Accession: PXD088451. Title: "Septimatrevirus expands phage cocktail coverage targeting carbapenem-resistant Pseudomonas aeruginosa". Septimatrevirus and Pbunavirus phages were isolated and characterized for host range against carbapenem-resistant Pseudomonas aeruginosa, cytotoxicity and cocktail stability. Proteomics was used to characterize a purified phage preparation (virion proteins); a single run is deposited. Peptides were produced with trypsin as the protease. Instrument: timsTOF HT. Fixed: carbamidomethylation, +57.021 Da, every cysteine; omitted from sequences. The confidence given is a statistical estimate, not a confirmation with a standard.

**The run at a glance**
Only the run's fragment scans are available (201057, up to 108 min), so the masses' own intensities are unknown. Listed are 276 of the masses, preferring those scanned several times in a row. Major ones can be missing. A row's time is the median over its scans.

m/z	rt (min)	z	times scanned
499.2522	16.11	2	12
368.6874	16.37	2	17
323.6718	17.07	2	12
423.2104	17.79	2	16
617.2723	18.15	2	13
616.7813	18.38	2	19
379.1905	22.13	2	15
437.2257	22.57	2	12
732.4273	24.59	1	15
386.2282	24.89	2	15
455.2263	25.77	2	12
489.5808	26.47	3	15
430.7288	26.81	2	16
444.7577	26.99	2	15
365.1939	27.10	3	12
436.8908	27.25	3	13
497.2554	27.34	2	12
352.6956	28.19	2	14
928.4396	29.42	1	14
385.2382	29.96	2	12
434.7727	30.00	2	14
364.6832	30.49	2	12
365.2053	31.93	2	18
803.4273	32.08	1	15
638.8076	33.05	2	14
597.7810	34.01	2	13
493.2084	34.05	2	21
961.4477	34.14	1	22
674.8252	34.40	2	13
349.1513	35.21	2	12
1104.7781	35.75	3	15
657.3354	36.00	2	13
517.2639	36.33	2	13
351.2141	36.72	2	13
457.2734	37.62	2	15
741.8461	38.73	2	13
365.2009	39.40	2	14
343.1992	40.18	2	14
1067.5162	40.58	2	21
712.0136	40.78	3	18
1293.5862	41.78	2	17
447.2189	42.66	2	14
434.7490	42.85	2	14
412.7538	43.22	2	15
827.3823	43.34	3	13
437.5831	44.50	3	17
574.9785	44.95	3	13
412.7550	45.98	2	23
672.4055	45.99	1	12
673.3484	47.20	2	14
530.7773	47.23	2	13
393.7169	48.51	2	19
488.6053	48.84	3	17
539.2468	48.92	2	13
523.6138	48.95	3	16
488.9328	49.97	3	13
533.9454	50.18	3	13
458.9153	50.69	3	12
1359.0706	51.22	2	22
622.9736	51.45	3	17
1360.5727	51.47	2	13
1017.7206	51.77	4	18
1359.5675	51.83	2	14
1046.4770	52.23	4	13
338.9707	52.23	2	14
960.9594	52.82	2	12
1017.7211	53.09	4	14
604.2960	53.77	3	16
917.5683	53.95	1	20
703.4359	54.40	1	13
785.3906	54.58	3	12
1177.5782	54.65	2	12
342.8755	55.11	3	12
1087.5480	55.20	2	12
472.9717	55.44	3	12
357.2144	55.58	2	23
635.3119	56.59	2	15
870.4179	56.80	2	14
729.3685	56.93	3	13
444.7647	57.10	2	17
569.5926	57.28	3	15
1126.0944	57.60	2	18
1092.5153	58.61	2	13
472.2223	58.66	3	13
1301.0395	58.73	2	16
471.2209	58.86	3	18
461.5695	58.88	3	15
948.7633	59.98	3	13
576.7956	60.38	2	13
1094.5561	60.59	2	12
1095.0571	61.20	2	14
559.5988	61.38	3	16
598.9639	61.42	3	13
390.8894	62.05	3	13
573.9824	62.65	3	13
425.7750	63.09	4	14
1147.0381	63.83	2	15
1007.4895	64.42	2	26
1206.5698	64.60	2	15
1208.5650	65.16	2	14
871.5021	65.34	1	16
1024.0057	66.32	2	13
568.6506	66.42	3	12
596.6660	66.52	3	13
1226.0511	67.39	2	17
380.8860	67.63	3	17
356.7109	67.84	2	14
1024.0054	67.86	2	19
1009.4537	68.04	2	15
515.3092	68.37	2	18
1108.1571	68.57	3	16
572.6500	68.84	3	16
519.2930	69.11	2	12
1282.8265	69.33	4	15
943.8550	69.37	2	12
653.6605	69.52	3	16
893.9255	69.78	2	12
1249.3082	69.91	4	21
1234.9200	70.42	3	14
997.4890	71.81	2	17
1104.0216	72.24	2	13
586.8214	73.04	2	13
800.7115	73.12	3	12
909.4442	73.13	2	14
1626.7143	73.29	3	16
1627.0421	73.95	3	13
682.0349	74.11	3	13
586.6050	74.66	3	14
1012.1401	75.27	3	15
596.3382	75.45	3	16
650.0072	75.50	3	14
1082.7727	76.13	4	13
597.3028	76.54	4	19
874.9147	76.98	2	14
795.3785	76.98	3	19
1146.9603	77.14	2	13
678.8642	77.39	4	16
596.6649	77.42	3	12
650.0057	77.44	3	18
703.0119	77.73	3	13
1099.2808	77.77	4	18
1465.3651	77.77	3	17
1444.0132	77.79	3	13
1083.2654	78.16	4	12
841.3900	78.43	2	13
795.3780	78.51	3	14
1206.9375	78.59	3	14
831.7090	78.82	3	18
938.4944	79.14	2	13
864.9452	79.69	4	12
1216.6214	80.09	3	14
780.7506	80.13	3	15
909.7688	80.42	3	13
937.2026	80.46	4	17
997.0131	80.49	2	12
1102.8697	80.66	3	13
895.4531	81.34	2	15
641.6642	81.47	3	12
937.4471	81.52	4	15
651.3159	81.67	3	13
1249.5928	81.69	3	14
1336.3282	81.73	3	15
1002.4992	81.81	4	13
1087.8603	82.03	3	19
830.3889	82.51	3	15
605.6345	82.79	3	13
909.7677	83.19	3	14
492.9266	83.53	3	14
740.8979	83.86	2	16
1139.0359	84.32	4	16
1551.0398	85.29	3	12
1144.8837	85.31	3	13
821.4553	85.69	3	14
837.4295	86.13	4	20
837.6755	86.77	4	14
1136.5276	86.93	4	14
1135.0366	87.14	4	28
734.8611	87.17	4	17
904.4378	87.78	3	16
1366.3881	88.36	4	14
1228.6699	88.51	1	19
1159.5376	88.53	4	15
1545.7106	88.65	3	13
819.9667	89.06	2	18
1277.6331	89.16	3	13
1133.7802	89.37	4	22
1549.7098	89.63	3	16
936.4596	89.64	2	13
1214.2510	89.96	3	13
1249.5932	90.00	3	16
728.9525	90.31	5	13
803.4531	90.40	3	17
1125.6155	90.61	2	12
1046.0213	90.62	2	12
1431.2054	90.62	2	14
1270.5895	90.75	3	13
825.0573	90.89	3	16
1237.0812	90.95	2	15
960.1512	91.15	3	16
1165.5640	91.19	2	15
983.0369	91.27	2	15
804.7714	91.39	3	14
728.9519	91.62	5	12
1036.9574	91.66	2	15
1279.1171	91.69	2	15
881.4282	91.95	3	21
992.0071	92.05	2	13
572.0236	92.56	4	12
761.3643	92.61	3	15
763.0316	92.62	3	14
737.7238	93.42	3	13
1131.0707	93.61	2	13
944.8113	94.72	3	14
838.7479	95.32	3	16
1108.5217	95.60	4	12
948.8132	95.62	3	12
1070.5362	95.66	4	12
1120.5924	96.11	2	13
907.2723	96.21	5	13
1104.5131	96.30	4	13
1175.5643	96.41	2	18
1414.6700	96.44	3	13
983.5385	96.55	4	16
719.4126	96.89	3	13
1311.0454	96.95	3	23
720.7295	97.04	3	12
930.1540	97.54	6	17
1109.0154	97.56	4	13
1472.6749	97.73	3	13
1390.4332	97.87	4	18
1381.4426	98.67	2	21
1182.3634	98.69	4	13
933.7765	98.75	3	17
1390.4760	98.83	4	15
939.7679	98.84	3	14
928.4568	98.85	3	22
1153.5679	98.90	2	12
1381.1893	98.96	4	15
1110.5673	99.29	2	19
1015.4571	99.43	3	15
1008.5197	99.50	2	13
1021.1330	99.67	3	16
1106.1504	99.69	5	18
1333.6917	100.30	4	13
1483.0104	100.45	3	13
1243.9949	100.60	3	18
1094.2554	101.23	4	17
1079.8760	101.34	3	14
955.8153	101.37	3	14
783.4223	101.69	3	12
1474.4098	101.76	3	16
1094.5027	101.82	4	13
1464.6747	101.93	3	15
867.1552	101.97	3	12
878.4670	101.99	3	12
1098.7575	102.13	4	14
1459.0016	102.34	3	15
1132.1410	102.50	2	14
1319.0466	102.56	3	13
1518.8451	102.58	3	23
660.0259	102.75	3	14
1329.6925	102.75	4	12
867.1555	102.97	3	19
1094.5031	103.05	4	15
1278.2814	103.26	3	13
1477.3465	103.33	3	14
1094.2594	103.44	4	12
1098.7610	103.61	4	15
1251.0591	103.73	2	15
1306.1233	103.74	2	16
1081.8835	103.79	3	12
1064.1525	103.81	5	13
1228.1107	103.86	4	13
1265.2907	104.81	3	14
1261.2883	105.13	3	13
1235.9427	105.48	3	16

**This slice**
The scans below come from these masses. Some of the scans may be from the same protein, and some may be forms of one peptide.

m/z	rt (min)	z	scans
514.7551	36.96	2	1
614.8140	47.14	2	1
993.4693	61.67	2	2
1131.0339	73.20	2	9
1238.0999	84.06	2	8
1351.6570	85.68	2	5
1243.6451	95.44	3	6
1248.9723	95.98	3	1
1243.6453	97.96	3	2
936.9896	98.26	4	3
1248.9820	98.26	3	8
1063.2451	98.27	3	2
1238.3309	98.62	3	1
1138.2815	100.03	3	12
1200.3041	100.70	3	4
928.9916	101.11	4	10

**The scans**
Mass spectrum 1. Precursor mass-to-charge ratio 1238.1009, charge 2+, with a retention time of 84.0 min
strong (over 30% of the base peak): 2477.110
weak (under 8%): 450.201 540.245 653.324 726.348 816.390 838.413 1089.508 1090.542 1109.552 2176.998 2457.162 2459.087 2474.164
Ion assignments: 838.413 (b8) | 1109.552 (b11 +ATV)
Match: NADPQLAQATVTWNQNTNQFTL - weak

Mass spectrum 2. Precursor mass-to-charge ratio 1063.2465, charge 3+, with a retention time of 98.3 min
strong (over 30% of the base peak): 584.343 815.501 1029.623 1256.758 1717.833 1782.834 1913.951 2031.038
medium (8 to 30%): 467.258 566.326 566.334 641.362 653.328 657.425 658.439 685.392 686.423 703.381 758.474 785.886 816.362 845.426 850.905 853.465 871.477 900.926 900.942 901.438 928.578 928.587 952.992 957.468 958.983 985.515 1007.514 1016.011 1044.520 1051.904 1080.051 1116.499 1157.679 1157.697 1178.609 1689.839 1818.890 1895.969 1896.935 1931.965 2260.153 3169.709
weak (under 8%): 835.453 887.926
Ion assignments: 657.425 (y7) | 758.474 (y8 +T) | 815.501 (y9 +G) | 928.578 (y10 +I) | 1029.623 (y11 +T) | 1157.697 (y13 +GA) | 1256.758 (y14 +V) | 584.343 (b6) | 685.392 (b7 +T) | 871.477 (b8 +W) | 985.515 (b9 +N) | 1717.833 (b15) | 1818.890 (b16 +T) | 1931.965 (b17 +L) | 2031.038 (b18 +V) | 2260.153 (b21 +GAT) | 467.258 (b5-H2O) | 566.326 (b6-H2O) | 853.465 (b8-H2O) | 1913.951 (b17-H2O) | 1689.839 (a15)
Match: LAQATVTWNQNTNQFTLVGATIGTGVLAVAK - strong

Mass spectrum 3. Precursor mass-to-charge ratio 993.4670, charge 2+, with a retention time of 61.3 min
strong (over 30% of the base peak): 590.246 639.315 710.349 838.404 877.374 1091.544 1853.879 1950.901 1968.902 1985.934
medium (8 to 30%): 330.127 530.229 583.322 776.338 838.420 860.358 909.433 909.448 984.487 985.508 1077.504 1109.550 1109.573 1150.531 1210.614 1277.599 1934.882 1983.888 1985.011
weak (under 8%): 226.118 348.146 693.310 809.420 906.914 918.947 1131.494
Ion assignments: 348.146 (y3 +NTN) | 590.246 (y5 +NQ) | 776.338 (y6 +W) | 877.374 (y7 +T) | 1077.504 (y9 +TV) | 639.315 (b6) | 710.349 (b7 +A) | 838.404 (b8 +Q) | 909.448 (b9 +A) | 1109.550 (b11 +TV) | 1210.614 (b12 +T) | 1853.879 (b17) | 860.358 (y7-NH3) | 1131.494 (y10-NH3) | 693.310 (b7-NH3) | 1091.544 (b11-H2O) | 1985.934 (prec) | 226.118 (int PQ)
Match: NADPQLAQATVTWNQNTN - very strong

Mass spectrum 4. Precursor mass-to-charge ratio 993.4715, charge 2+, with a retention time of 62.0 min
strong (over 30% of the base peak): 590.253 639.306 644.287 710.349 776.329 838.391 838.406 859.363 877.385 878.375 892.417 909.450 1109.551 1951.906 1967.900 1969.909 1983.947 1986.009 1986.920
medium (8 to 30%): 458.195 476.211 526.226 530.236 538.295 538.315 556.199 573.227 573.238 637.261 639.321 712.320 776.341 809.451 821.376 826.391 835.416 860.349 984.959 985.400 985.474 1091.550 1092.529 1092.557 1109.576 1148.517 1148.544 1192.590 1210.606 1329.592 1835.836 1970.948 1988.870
The same precursor as scan 3. Recurring here: that scan's b7, b8, b9, b11, b12, y5, y6 and y7.
Ion assignments: 476.211 (y4) | 590.253 (y5 +N) | 776.329 (y6 +W) | 877.385 (y7 +T) | 1148.544 (y10 +ATV) | 526.226 (b5) | 639.306 (b6 +L) | 710.349 (b7 +A) | 838.406 (b8 +Q) | 909.450 (b9 +A) | 1109.551 (b11 +TV) | 1210.606 (b12 +T) | 458.195 (y4-H2O) | 573.227 (y5-NH3) | 859.363 (y7-H2O) | 860.349 (y7-NH3) | 1329.592 (y12-H2O) | 821.376 (b8-NH3) | 892.417 (b9-NH3) | 1091.550 (b11-H2O) | 1092.529 (b11-NH3) | 1192.590 (b12-H2O) | 1835.836 (b17-H2O) | 984.959 (prec-NH3++) | 530.236 (int TWNQ) | 538.295 (int PQLAQ) | 1092.557 (b11-H2O isotope)
Match: NADPQLAQATVTWNQNTN - very strong

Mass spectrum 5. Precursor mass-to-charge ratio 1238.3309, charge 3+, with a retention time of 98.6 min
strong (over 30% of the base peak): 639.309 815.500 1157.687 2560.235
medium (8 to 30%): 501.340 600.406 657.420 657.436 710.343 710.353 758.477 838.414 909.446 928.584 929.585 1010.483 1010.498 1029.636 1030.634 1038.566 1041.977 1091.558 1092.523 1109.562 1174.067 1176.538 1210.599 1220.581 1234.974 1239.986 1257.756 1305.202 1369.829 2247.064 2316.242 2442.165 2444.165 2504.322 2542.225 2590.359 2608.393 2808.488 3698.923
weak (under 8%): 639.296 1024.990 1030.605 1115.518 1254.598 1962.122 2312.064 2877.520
Compared with scan 2, the neutral mass is about 525.25 Da heavier. Shared peaks include that scan's y7, y8, y9, y10, y11 and y13.
Ion assignments: 501.340 (y5) | 600.406 (y6 +V) | 657.436 (y7 +G) | 758.477 (y8 +T) | 815.500 (y9 +G) | 928.584 (y10 +I) | 1029.636 (y11 +T) | 1157.687 (y13 +GA) | 1369.829 (y15 +LV) | 639.309 (b6) | 710.343 (b7 +A) | 838.414 (b8 +Q) | 909.446 (b9 +A) | 1010.483 (b10 +T) | 1109.562 (b11 +V) | 1210.599 (b12 +T) | 1091.558 (b11-H2O) | 1092.523 (b11-NH3) | 1030.634 (y11 isotope)
Match: NADPQLAQATVTWNQNTNQFTLVGATIGTGVLAVAK - strong

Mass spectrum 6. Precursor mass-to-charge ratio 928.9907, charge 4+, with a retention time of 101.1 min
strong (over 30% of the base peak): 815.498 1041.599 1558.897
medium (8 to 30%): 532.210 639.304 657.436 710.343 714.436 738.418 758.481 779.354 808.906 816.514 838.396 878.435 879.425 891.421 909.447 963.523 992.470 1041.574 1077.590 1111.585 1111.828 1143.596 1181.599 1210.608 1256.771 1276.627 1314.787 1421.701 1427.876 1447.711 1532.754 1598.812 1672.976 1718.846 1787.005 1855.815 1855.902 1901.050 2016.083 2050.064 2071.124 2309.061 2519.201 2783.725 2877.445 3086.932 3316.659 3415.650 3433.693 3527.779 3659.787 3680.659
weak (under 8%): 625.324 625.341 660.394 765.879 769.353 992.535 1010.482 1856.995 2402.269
Same neutral mass as scan 5, at another charge, but 2 min later. Recurring here: that scan's b7, b8, b9, b10, b12, y7, y8 and y9.
Ion assignments: 657.436 (y7) | 758.481 (y8 +T) | 815.498 (y9 +G) | 1256.771 (y14) | 3527.779 (y34) | 639.304 (b6) | 710.343 (b7 +A) | 838.396 (b8 +Q) | 909.447 (b9 +A) | 1010.482 (b10 +T) | 1210.608 (b12 +VT) | 891.421 (b9-H2O) | 992.470 (b10-H2O)
Match: NADPQLAQATVTWNQNTNQFTLVGATIGTGVLAVAK - strong

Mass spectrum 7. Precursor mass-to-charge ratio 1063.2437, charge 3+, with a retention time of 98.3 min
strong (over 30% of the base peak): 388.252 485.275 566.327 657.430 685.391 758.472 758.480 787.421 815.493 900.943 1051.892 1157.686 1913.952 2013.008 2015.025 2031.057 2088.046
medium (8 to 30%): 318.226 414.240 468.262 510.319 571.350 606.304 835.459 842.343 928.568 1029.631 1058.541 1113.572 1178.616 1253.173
Same precursor as scan 2 and at about the same time. Recurring here: that scan's b7, b18, y7, y8, y9, y10, y11 and y13.
Ion assignments: 388.252 (y4) | 657.430 (y7 +GVL) | 758.480 (y8 +T) | 815.493 (y9 +G) | 928.568 (y10 +I) | 1029.631 (y11 +T) | 1157.686 (y13 +GA) | 485.275 (b5) | 685.391 (b7 +VT) | 1113.572 (b10 +WNQ) | 2031.057 (b18) | 2088.046 (b19 +G) | 566.327 (b6-H2O) | 1913.952 (b17-H2O) | 2013.008 (b18-H2O)
Match: LAQATVTWNQNTNQFTLVGATIGTGVLAVAK - strong

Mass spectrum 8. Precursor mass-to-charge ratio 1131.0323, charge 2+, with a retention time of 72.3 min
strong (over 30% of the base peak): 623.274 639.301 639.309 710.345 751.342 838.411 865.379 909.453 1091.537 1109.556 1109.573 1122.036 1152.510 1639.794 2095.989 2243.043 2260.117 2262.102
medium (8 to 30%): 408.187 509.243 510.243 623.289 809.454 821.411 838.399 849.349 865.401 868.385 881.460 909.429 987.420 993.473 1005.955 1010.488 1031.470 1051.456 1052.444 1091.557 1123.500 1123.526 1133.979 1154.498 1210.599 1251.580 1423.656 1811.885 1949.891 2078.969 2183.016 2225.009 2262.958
Compared with scan 4, this peptide measures about 275.12 Da heavier. The peaks in common include that scan's b6, b7, b8, b9, b11 and b12. Shifted by that mass: that scan's y4 to 751.342 (y6 here), y5 to 865.379 (y7 here), y6 to 1051.456 (y8 here), y7 to 1152.510 (y9 here), y10 to 1423.656 (y12 here).
Ion assignments: 408.187 (y3 +NQF) | 509.243 (y4 +T) | 623.274 (y5 +N) | 751.342 (y6 +Q) | 865.379 (y7 +N) | 1051.456 (y8 +W) | 1152.510 (y9 +T) | 1251.580 (y10 +V) | 1423.656 (y12 +AT) | 639.309 (b6) | 710.345 (b7 +A) | 838.411 (b8 +Q) | 909.453 (b9 +A) | 1010.488 (b10 +T) | 1109.556 (b11 +V) | 1210.599 (b12 +T) | 2095.989 (b19) | 993.473 (b10-NH3) | 1091.557 (b11-H2O) | 1949.891 (b18-H2O) | 2078.969 (b19-NH3) | 1122.036 (prec-H2O++)
Match: NADPQLAQATVTWNQNTNQF - very strong

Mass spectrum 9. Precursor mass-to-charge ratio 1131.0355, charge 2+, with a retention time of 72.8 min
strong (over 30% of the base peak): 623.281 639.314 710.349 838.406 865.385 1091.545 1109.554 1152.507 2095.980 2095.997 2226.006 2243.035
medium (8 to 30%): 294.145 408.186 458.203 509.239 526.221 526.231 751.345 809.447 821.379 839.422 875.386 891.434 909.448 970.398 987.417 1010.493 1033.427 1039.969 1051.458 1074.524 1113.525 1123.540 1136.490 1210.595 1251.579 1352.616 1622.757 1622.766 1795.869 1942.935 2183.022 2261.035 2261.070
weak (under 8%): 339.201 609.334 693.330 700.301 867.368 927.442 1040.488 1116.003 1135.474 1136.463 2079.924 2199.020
Same precursor as scan 8 and at about the same time. Recurring here: scan 8's y3, y4, y5, y6, y7, y8, y9 and y10.
Ion assignments: 294.145 (y2 +QF) | 408.186 (y3 +N) | 509.239 (y4 +T) | 623.281 (y5 +N) | 751.345 (y6 +Q) | 865.385 (y7 +N) | 1051.458 (y8 +W) | 1152.507 (y9 +T) | 1251.579 (y10 +V) | 1352.616 (y11 +T) | 1622.757 (y14 +AQA) | 526.221 (b5) | 639.314 (b6 +L) | 710.349 (b7 +A) | 838.406 (b8 +Q) | 909.448 (b9 +A) | 1010.493 (b10 +T) | 1109.554 (b11 +V) | 1210.595 (b12 +T) | 2095.980 (b19) | 1135.474 (y9-NH3) | 1942.935 (y17-H2O) | 693.330 (b7-NH3) | 821.379 (b8-NH3) | 891.434 (b9-H2O) | 1091.545 (b11-H2O) | 2261.070 (prec) | 339.201 (int PQL) | 458.203 (int NQNT) | 609.334 (int PQLAQA)
Match: NADPQLAQATVTWNQNTNQF - very strong

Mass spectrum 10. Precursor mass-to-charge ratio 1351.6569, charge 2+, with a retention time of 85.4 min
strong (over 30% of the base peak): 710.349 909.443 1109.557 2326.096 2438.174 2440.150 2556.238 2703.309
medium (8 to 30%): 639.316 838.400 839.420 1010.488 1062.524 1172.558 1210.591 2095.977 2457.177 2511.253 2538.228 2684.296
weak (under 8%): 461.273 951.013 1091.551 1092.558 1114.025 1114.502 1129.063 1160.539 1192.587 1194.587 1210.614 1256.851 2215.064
Compared with scan 9, the neutral mass is about 441.24 Da heavier. Shared peaks include scan 9's b6, b7, b8, b9, b10, b11, b12 and b19. Moved by the same mass: scan 9's y6 to 1192.587 (y11 here).
Ion assignments: 1192.587 (y11) | 639.316 (b6) | 710.349 (b7 +A) | 838.400 (b8 +Q) | 909.443 (b9 +A) | 1010.488 (b10 +T) | 1109.557 (b11 +V) | 1210.614 (b12 +T) | 2095.977 (b19) | 2457.177 (b22 +FTL) | 2556.238 (b23 +V) | 1091.551 (b11-H2O) | 2326.096 (b21-H2O) | 2440.150 (b22-NH3) | 2538.228 (b23-H2O) | 461.273 (int FTLV) | 1092.558 (b11-H2O isotope)
Match: NADPQLAQATVTWNQNTNQFTLVGA - strong

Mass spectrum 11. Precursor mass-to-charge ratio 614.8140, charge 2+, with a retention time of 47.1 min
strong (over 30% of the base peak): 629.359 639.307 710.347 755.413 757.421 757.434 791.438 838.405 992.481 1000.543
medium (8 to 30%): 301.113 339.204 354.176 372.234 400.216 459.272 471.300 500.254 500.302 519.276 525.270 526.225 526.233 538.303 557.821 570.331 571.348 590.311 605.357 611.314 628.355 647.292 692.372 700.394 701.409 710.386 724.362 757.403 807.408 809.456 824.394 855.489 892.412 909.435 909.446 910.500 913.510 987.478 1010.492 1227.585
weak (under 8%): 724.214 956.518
Compared with scan 3, the neutral mass is about 757.31 Da lighter. Shared peaks include scan 3's b6, b7, b8 and b9.
Ion assignments: 519.276 (y5) | 590.311 (y6 +A) | 301.113 (b3 +NAD) | 526.225 (b5 +PQ) | 639.307 (b6 +L) | 710.347 (b7 +A) | 838.405 (b8 +Q) | 909.446 (b9 +A) | 1010.492 (b10 +T) | 910.500 (y9-H2O) | 892.412 (b9-NH3) | 992.481 (b10-H2O) | 611.314 (a6) | 339.204 (int PQL) | 400.216 (int QATV)
Match: NADPQLAQATVT - very strong

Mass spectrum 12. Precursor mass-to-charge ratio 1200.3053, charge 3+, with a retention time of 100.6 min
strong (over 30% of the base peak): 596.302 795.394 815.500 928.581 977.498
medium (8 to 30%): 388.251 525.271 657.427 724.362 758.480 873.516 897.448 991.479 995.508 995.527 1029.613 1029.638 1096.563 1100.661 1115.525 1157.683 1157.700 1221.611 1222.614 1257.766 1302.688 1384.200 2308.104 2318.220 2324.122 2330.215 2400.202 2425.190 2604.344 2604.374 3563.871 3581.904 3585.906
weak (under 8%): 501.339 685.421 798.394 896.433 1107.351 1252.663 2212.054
Against scan 6, the neutral mass is about 114.04 Da lighter. The peaks in common include that scan's y7, y8 and y9. Moved by the same mass: scan 6's b6 to 525.271 (b5 here), b7 to 596.302 (b6 here), b8 to 724.362 (b7 here), b9 to 795.394 (b8 here), b10 to 896.433 (b9 here).
Ion assignments: 388.251 (y4) | 501.339 (y5 +L) | 657.427 (y7 +GV) | 758.480 (y8 +T) | 815.500 (y9 +G) | 928.581 (y10 +I) | 1029.638 (y11 +T) | 1100.661 (y12 +A) | 1157.683 (y13 +G) | 685.421 (y15++ +LV) | 873.516 (y18++ +QFT) | 2604.374 (y25) | 1302.688 (y25++) | 525.271 (b5) | 596.302 (b6 +A) | 724.362 (b7 +Q) | 795.394 (b8 +A) | 896.433 (b9 +T) | 995.508 (b10 +V) | 1096.563 (b11 +T) | 977.498 (b10-H2O) | 2212.054 (b20-H2O) | 2425.190 (b22-NH3)
Match: ADPQLAQATVTWNQNTNQFTLVGATIGTGVLAVAK - very strong

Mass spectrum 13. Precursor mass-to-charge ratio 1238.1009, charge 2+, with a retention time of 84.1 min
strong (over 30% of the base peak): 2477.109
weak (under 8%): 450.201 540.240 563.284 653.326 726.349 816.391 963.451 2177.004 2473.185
Ion assignments: -
Match: NADPQLAQATVTWNQNTNQFTL - weak

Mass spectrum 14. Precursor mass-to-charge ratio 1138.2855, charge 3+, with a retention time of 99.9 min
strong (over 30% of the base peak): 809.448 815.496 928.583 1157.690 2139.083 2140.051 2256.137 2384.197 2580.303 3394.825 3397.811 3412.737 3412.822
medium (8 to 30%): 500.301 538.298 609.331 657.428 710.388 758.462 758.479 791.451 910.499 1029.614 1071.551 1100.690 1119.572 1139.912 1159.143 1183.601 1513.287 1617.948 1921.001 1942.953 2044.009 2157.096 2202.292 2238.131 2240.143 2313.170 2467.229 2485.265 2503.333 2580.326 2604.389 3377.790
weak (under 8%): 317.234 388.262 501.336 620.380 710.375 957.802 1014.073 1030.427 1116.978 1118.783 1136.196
Compared with scan 12, the neutral mass is about 186.06 Da lighter. The peaks in common include that scan's y5, y7, y8, y9, y10, y13 and y25. Shifted by that mass: scan 12's b7 to 538.298 (b5 here), b8 to 609.331 (b6 here), b9 to 710.388 (b7 here), b10 to 809.448 (b8 here), b11 to 910.499 (b9 here).
Ion assignments: 388.262 (y4) | 501.336 (y5 +L) | 657.428 (y7 +GV) | 758.479 (y8 +T) | 815.496 (y9 +G) | 928.583 (y10 +I) | 1029.614 (y11 +T) | 1157.690 (y13 +GA) | 1617.948 (y17) | 1159.143 (y23++) | 2503.333 (y24 +W) | 2604.389 (y25 +T) | 538.298 (b5) | 609.331 (b6 +A) | 710.388 (b7 +T) | 809.448 (b8 +V) | 910.499 (b9 +T) | 1942.953 (b17) | 2044.009 (b18 +T) | 2157.096 (b19 +L) | 2256.137 (b20 +V) | 2313.170 (b21 +G) | 2384.197 (b22 +A) | 2485.265 (b23 +T) | 620.380 (y14-NH3++) | 791.451 (b8-H2O) | 2139.083 (b19-H2O) | 2140.051 (b19-NH3) | 2238.131 (b20-H2O) | 2467.229 (b23-H2O) | 2580.326 (b24-H2O) | 3412.822 (prec)
Match: PQLAQATVTWNQNTNQFTLVGATIGTGVLAVAK - very strong

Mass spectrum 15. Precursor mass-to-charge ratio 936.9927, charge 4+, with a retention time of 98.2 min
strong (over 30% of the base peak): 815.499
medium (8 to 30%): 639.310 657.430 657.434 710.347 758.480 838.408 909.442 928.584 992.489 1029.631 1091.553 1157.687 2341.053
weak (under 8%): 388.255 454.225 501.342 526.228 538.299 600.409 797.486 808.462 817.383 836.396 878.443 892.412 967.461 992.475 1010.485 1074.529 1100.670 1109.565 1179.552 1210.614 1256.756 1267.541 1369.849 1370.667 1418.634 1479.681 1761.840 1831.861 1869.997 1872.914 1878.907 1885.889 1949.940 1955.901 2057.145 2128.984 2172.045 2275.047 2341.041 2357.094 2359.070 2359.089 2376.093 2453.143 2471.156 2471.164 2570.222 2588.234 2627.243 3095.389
Compared with scan 5, this peptide measures about 31.97 Da heavier. The peaks in common include that scan's y6, y7, y8, y9, y10, y11, y13 and y15.
Ion assignments: 388.255 (y4) | 501.342 (y5 +L) | 600.409 (y6 +V) | 657.430 (y7 +G) | 758.480 (y8 +T) | 815.499 (y9 +G) | 928.584 (y10 +I) | 1029.631 (y11 +T) | 1100.670 (y12 +A) | 1157.687 (y13 +G) | 1256.756 (y14 +V) | 1369.849 (y15 +L) | 526.228 (b5) | 639.310 (b6 +L) | 710.347 (b7 +A) | 838.408 (b8 +Q) | 909.442 (b9 +A) | 1010.485 (b10 +T) | 1109.565 (b11 +V) | 1210.614 (b12 +T) | 1885.889 (b17) | 2275.047 (b20 +NQF) | 2376.093 (b21 +T) | 2588.234 (b23 +LV) | 797.486 (y9-H2O) | 2057.145 (y21-H2O) | 892.412 (b9-NH3) | 992.475 (b10-H2O) | 1091.553 (b11-H2O) | 2359.070 (b21-NH3) | 2471.156 (b22-H2O) | 2570.222 (b23-H2O) | 2627.243 (b24-H2O) | 538.299 (int PQLAQ)
Match: NADPQLAQATVTW[+31.9898]NQNTNQFTLVGATIGTGVLAVAK - moderate

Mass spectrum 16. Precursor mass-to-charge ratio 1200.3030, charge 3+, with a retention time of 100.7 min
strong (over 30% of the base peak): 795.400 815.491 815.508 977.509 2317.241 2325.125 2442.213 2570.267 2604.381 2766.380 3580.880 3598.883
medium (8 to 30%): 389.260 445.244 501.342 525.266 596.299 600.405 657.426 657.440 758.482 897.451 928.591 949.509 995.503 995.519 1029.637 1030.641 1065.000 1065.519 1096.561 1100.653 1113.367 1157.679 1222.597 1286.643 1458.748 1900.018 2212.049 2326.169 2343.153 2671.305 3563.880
The same precursor as scan 12 and at about the same time. Recurring here: scan 12's y7, y8, y9, y10, y11, y12, y13 and y25.
Ion assignments: 501.342 (y5) | 600.405 (y6 +V) | 657.426 (y7 +G) | 758.482 (y8 +T) | 815.491 (y9 +G) | 928.591 (y10 +I) | 1029.637 (y11 +T) | 1100.653 (y12 +A) | 1157.679 (y13 +G) | 2317.241 (y23) | 2604.381 (y25 +TW) | 525.266 (b5) | 596.299 (b6 +A) | 795.400 (b8 +QA) | 995.519 (b10 +TV) | 1096.561 (b11 +T) | 2343.153 (b21) | 2442.213 (b22 +V) | 2570.267 (b24 +GA) | 2671.305 (b25 +T) | 977.509 (b10-H2O) | 2212.049 (b20-H2O) | 2325.125 (b21-H2O) | 2766.380 (b26-H2O) | 3598.883 (prec) | 1030.641 (y11 isotope)
Match: ADPQLAQATVTWNQNTNQFTLVGATIGTGVLAVAK - strong

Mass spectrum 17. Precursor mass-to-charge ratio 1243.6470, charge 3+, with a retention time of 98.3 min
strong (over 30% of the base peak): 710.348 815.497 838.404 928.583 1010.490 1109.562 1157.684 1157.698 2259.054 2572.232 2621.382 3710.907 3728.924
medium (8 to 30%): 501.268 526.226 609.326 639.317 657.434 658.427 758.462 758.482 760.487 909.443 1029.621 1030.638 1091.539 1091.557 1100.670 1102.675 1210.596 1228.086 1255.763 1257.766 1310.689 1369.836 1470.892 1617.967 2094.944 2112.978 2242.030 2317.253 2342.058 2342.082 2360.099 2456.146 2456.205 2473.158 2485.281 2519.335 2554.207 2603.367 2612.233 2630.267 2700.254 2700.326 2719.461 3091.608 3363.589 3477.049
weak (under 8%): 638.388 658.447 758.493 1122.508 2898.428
Compared with scan 5, this peptide measures about 15.95 Da heavier. Recurring here: scan 5's b12, y7, y8, y9, y10, y11, y13 and y15.
Ion assignments: 657.434 (y7) | 758.482 (y8 +T) | 815.497 (y9 +G) | 928.583 (y10 +I) | 1029.621 (y11 +T) | 1100.670 (y12 +A) | 1157.684 (y13 +G) | 1369.836 (y15 +LV) | 1470.892 (y16 +T) | 1617.967 (y17 +F) | 2317.253 (y23) | 2519.335 (y24 +W[+15.9949]) | 1310.689 (y25++ +T) | 2719.461 (y26 +V) | 526.226 (b5) | 639.317 (b6 +L) | 710.348 (b7 +A) | 838.404 (b8 +Q) | 909.443 (b9 +A) | 1010.490 (b10 +T) | 1109.562 (b11 +V) | 1210.596 (b12 +T) | 2259.054 (b20) | 2360.099 (b21 +T) | 2473.158 (b22 +L) | 2572.232 (b23 +V) | 2700.326 (b25 +GA) | 2603.367 (y25-NH3) | 1091.539 (b11-H2O) | 2094.944 (b19-NH3) | 2242.030 (b20-NH3) | 2342.082 (b21-H2O) | 2456.146 (b22-NH3) | 2554.207 (b23-H2O) | 2612.233 (b24-NH3) | 3728.924 (prec)
Match: NADPQLAQATVTW[+15.9949]NQNTNQFTLVGATIGTGVLAVAK - strong

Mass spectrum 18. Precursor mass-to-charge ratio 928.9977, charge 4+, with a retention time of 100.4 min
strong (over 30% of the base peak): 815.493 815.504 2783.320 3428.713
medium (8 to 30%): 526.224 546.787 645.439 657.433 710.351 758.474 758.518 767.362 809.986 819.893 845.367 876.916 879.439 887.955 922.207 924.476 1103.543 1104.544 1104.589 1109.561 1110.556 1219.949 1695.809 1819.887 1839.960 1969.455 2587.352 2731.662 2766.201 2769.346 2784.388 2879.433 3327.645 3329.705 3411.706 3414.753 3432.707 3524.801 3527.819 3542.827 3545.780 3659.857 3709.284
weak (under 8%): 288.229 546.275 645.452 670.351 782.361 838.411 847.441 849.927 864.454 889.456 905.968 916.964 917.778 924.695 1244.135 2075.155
Same neutral mass as scan 5, in a different charge state, but 2 min later. The peaks in common include scan 5's b7, b8, b11, y7, y8 and y9.
Ion assignments: 657.433 (y7) | 758.474 (y8 +T) | 815.504 (y9 +G) | 2075.155 (y21) | 3527.819 (y34) | 526.224 (b5) | 710.351 (b7 +LA) | 838.411 (b8 +Q) | 1109.561 (b11 +ATV) | 2587.352 (y25-NH3) | 924.476 (prec-H2O++++)
Match: NADPQLAQATVTWNQNTNQFTLVGATIGTGVLAVAK - strong

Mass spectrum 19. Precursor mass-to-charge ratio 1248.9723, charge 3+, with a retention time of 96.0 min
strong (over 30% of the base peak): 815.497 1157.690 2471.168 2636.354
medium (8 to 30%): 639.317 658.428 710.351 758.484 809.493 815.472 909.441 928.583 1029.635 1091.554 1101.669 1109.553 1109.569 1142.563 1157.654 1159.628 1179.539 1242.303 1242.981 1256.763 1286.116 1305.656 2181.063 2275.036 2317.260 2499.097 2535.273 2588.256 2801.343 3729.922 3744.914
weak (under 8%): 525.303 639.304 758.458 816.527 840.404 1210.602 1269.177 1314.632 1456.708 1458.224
Ion assignments: 758.484 (y8) | 815.497 (y9 +G) | 928.583 (y10 +I) | 1029.635 (y11 +T) | 1157.690 (y13 +GA) | 1256.763 (y14 +V) | 809.493 (y17++ +FTL) | 2317.260 (y23) | 2535.273 (y24 +W[+31.9898]) | 2636.354 (y25 +T) | 639.304 (b6) | 710.351 (b7 +A) | 909.441 (b9 +QA) | 1109.553 (b11 +TV) | 1210.602 (b12 +T) | 2275.036 (b20) | 2588.256 (b23 +TLV) | 1091.554 (b11-H2O) | 2471.168 (b22-H2O) | 1242.981 (prec-H2O+++) | 3744.914 (prec)
Match: NADPQLAQATVTW[+31.9898]NQNTNQFTLVGATIGTGVLAVAK - weak

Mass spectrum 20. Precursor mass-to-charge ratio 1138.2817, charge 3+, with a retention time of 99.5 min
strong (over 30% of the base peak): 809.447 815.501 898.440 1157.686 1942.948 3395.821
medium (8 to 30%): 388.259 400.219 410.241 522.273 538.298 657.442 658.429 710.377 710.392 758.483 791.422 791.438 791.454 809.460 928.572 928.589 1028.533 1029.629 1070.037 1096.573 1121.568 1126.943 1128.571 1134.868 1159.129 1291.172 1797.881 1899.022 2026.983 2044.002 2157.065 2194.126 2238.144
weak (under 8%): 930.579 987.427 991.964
Same precursor as scan 14 and at about the same time. The peaks in common include scan 14's y4, y7, y8, y9, y10, y11, y13 and y23++.
Ion assignments: 388.259 (y4) | 657.442 (y7 +GVL) | 758.483 (y8 +T) | 815.501 (y9 +G) | 928.589 (y10 +I) | 1029.629 (y11 +T) | 1157.686 (y13 +GA) | 1159.129 (y23++) | 410.241 (b4) | 538.298 (b5 +Q) | 710.377 (b7 +AT) | 809.447 (b8 +V) | 1096.573 (b10 +TW) | 1942.948 (b17) | 2044.002 (b18 +T) | 2157.065 (b19 +L) | 791.438 (b8-H2O) | 2026.983 (b18-NH3) | 2238.144 (b20-H2O) | 400.219 (int QATV)
Match: PQLAQATVTWNQNTNQFTLVGATIGTGVLAVAK - strong

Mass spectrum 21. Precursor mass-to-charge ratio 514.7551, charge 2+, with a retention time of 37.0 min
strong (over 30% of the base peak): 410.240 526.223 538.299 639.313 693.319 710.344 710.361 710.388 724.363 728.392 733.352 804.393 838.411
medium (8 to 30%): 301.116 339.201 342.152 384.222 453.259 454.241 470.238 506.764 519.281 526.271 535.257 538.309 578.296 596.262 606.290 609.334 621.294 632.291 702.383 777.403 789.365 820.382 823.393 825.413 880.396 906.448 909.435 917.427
Compared with scan 11, this peptide measures about 200.12 Da lighter. Recurring here: scan 11's b3, b5, b6, b7, b8 and b9.
Ion assignments: 728.392 (y7) | 301.116 (b3 +NAD) | 526.223 (b5 +PQ) | 639.313 (b6 +L) | 710.344 (b7 +A) | 838.411 (b8 +Q) | 909.435 (b9 +A) | 710.388 (y7-H2O) | 825.413 (y8-H2O) | 621.294 (b6-H2O) | 693.319 (b7-NH3) | 820.382 (b8-H2O) | 339.201 (int PQL) | 384.222 (int LAQA) | 410.240 (int PQLA) | 538.299 (int PQLAQ) | 609.334 (int PQLAQA)
Match: NADPQLAQAT - very strong

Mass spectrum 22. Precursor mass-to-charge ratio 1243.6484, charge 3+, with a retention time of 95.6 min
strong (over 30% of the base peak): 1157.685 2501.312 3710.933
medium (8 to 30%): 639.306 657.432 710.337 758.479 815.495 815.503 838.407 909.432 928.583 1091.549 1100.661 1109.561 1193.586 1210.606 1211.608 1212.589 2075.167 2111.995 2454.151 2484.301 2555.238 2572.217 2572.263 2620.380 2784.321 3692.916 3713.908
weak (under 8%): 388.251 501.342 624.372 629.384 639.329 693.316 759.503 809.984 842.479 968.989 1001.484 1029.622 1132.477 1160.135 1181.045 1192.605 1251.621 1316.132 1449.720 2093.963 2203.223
The same precursor as scan 17, but 3 min earlier. Shared peaks include scan 17's b23, y7, y8, y9, y10, y11, y12 and y13.
Ion assignments: 388.251 (y4) | 501.342 (y5 +L) | 657.432 (y7 +GV) | 758.479 (y8 +T) | 815.495 (y9 +G) | 928.583 (y10 +I) | 1029.622 (y11 +T) | 1100.661 (y12 +A) | 1157.685 (y13 +G) | 2075.167 (y21) | 2203.223 (y22 +Q) | 2620.380 (y25 +TW[+15.9949]N) | 639.306 (b6) | 710.337 (b7 +A) | 838.407 (b8 +Q) | 909.432 (b9 +A) | 1109.561 (b11 +TV) | 1210.606 (b12 +T) | 2111.995 (b19) | 2572.263 (b23) | 2501.312 (y24-H2O) | 693.316 (b7-NH3) | 1091.549 (b11-H2O) | 1192.605 (b12-H2O) | 1193.586 (b12-NH3) | 2093.963 (b19-H2O) | 2555.238 (b23-NH3) | 2784.321 (b26-NH3)
Match: NADPQLAQATVTW[+15.9949]NQNTNQFTLVGATIGTGVLAVAK - moderate

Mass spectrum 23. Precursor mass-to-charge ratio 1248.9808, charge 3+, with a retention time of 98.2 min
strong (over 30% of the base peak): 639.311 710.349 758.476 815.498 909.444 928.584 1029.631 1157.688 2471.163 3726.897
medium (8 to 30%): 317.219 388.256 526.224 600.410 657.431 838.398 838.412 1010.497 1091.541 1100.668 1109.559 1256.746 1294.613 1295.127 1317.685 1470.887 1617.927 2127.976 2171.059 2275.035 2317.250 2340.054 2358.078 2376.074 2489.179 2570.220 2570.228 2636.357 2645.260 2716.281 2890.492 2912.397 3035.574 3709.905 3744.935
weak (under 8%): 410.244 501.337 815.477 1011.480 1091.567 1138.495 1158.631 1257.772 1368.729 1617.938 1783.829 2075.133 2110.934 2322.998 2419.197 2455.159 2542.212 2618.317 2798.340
Compared with scan 5, this peptide measures about 31.95 Da heavier. Recurring here: that scan's y5, y6, y7, y8, y9, y10, y11 and y13.
Ion assignments: 317.219 (y3 +VAK) | 388.256 (y4 +A) | 501.337 (y5 +L) | 600.410 (y6 +V) | 657.431 (y7 +G) | 758.476 (y8 +T) | 815.498 (y9 +G) | 928.584 (y10 +I) | 1029.631 (y11 +T) | 1100.668 (y12 +A) | 1157.688 (y13 +G) | 1256.746 (y14 +V) | 1470.887 (y16 +TL) | 1617.938 (y17 +F) | 2075.133 (y21) | 2317.250 (y23 +NQ) | 2636.357 (y25 +TW[+31.9898]) | 3035.574 (y29) | 526.224 (b5) | 639.311 (b6 +L) | 710.349 (b7 +A) | 838.412 (b8 +Q) | 909.444 (b9 +A) | 1010.497 (b10 +T) | 1109.559 (b11 +V) | 2127.976 (b19) | 2275.035 (b20 +F) | 2376.074 (b21 +T) | 2489.179 (b22 +L) | 2645.260 (b24 +VG) | 2716.281 (b25 +A) | 2890.492 (y28-NH3) | 1091.541 (b11-H2O) | 2110.934 (b19-NH3) | 2358.078 (b21-H2O) | 2471.163 (b22-H2O) | 2570.228 (b23-H2O) | 2912.397 (b27-H2O) | 3744.935 (prec)
Match: NADPQLAQATVTW[+31.9898]NQNTNQFTLVGATIGTGVLAVAK - strong

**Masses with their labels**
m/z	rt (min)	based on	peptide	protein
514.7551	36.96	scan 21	NADPQLAQAT	Uncharacterized protein (A0A6M4B9K2)
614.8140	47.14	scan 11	NADPQLAQATVT	Uncharacterized protein (A0A6M4B9K2)
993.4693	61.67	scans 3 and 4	NADPQLAQATVTWNQNTN	Uncharacterized protein (A0A6M4B9K2)
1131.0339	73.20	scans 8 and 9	NADPQLAQATVTWNQNTNQF	Uncharacterized protein (A0A6M4B9K2)
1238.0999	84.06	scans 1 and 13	NADPQLAQATVTWNQNTNQFTL (uncertain)	Uncharacterized protein (A0A6M4B9K2), if the peptide is right
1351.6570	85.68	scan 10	NADPQLAQATVTWNQNTNQFTLVGA	Uncharacterized protein (A0A6M4B9K2)
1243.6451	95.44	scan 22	NADPQLAQATVTW[+15.9949]NQNTNQFTLVGATIGTGVLAVAK (uncertain)	Uncharacterized protein (A0A6M4B9K2), if the peptide is right
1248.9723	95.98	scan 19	NADPQLAQATVTW[+31.9898]NQNTNQFTLVGATIGTGVLAVAK (only a guess)	Uncharacterized protein (A0A6M4B9K2), if the peptide is right
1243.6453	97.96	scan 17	NADPQLAQATVTW[+15.9949]NQNTNQFTLVGATIGTGVLAVAK	Uncharacterized protein (A0A6M4B9K2)
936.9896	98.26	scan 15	NADPQLAQATVTW[+31.9898]NQNTNQFTLVGATIGTGVLAVAK (uncertain)	Uncharacterized protein (A0A6M4B9K2), if the peptide is right
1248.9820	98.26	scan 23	NADPQLAQATVTW[+31.9898]NQNTNQFTLVGATIGTGVLAVAK	Uncharacterized protein (A0A6M4B9K2)
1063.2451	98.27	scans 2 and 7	LAQATVTWNQNTNQFTLVGATIGTGVLAVAK	Uncharacterized protein (A0A6M4B9K2)
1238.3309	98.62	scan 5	NADPQLAQATVTWNQNTNQFTLVGATIGTGVLAVAK	Uncharacterized protein (A0A6M4B9K2)
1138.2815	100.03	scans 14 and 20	PQLAQATVTWNQNTNQFTLVGATIGTGVLAVAK	Uncharacterized protein (A0A6M4B9K2)
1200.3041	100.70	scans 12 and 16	ADPQLAQATVTWNQNTNQFTLVGATIGTGVLAVAK	Uncharacterized protein (A0A6M4B9K2)
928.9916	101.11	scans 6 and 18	NADPQLAQATVTWNQNTNQFTLVGATIGTGVLAVAK	Uncharacterized protein (A0A6M4B9K2)

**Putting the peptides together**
- Scans 2, 3, 4, 5, 6, 7, 8, 9, 10, 11, 12, 14, 16, 17, 18, 20, 21 and 23: 9 peptides of Uncharacterized protein (A0A6M4B9K2, Pseudomonas phage Epa15). These scans cover residues 122-157 of its 475 residues. Scans 1, 13, 15, 19 and 22 may belong here too.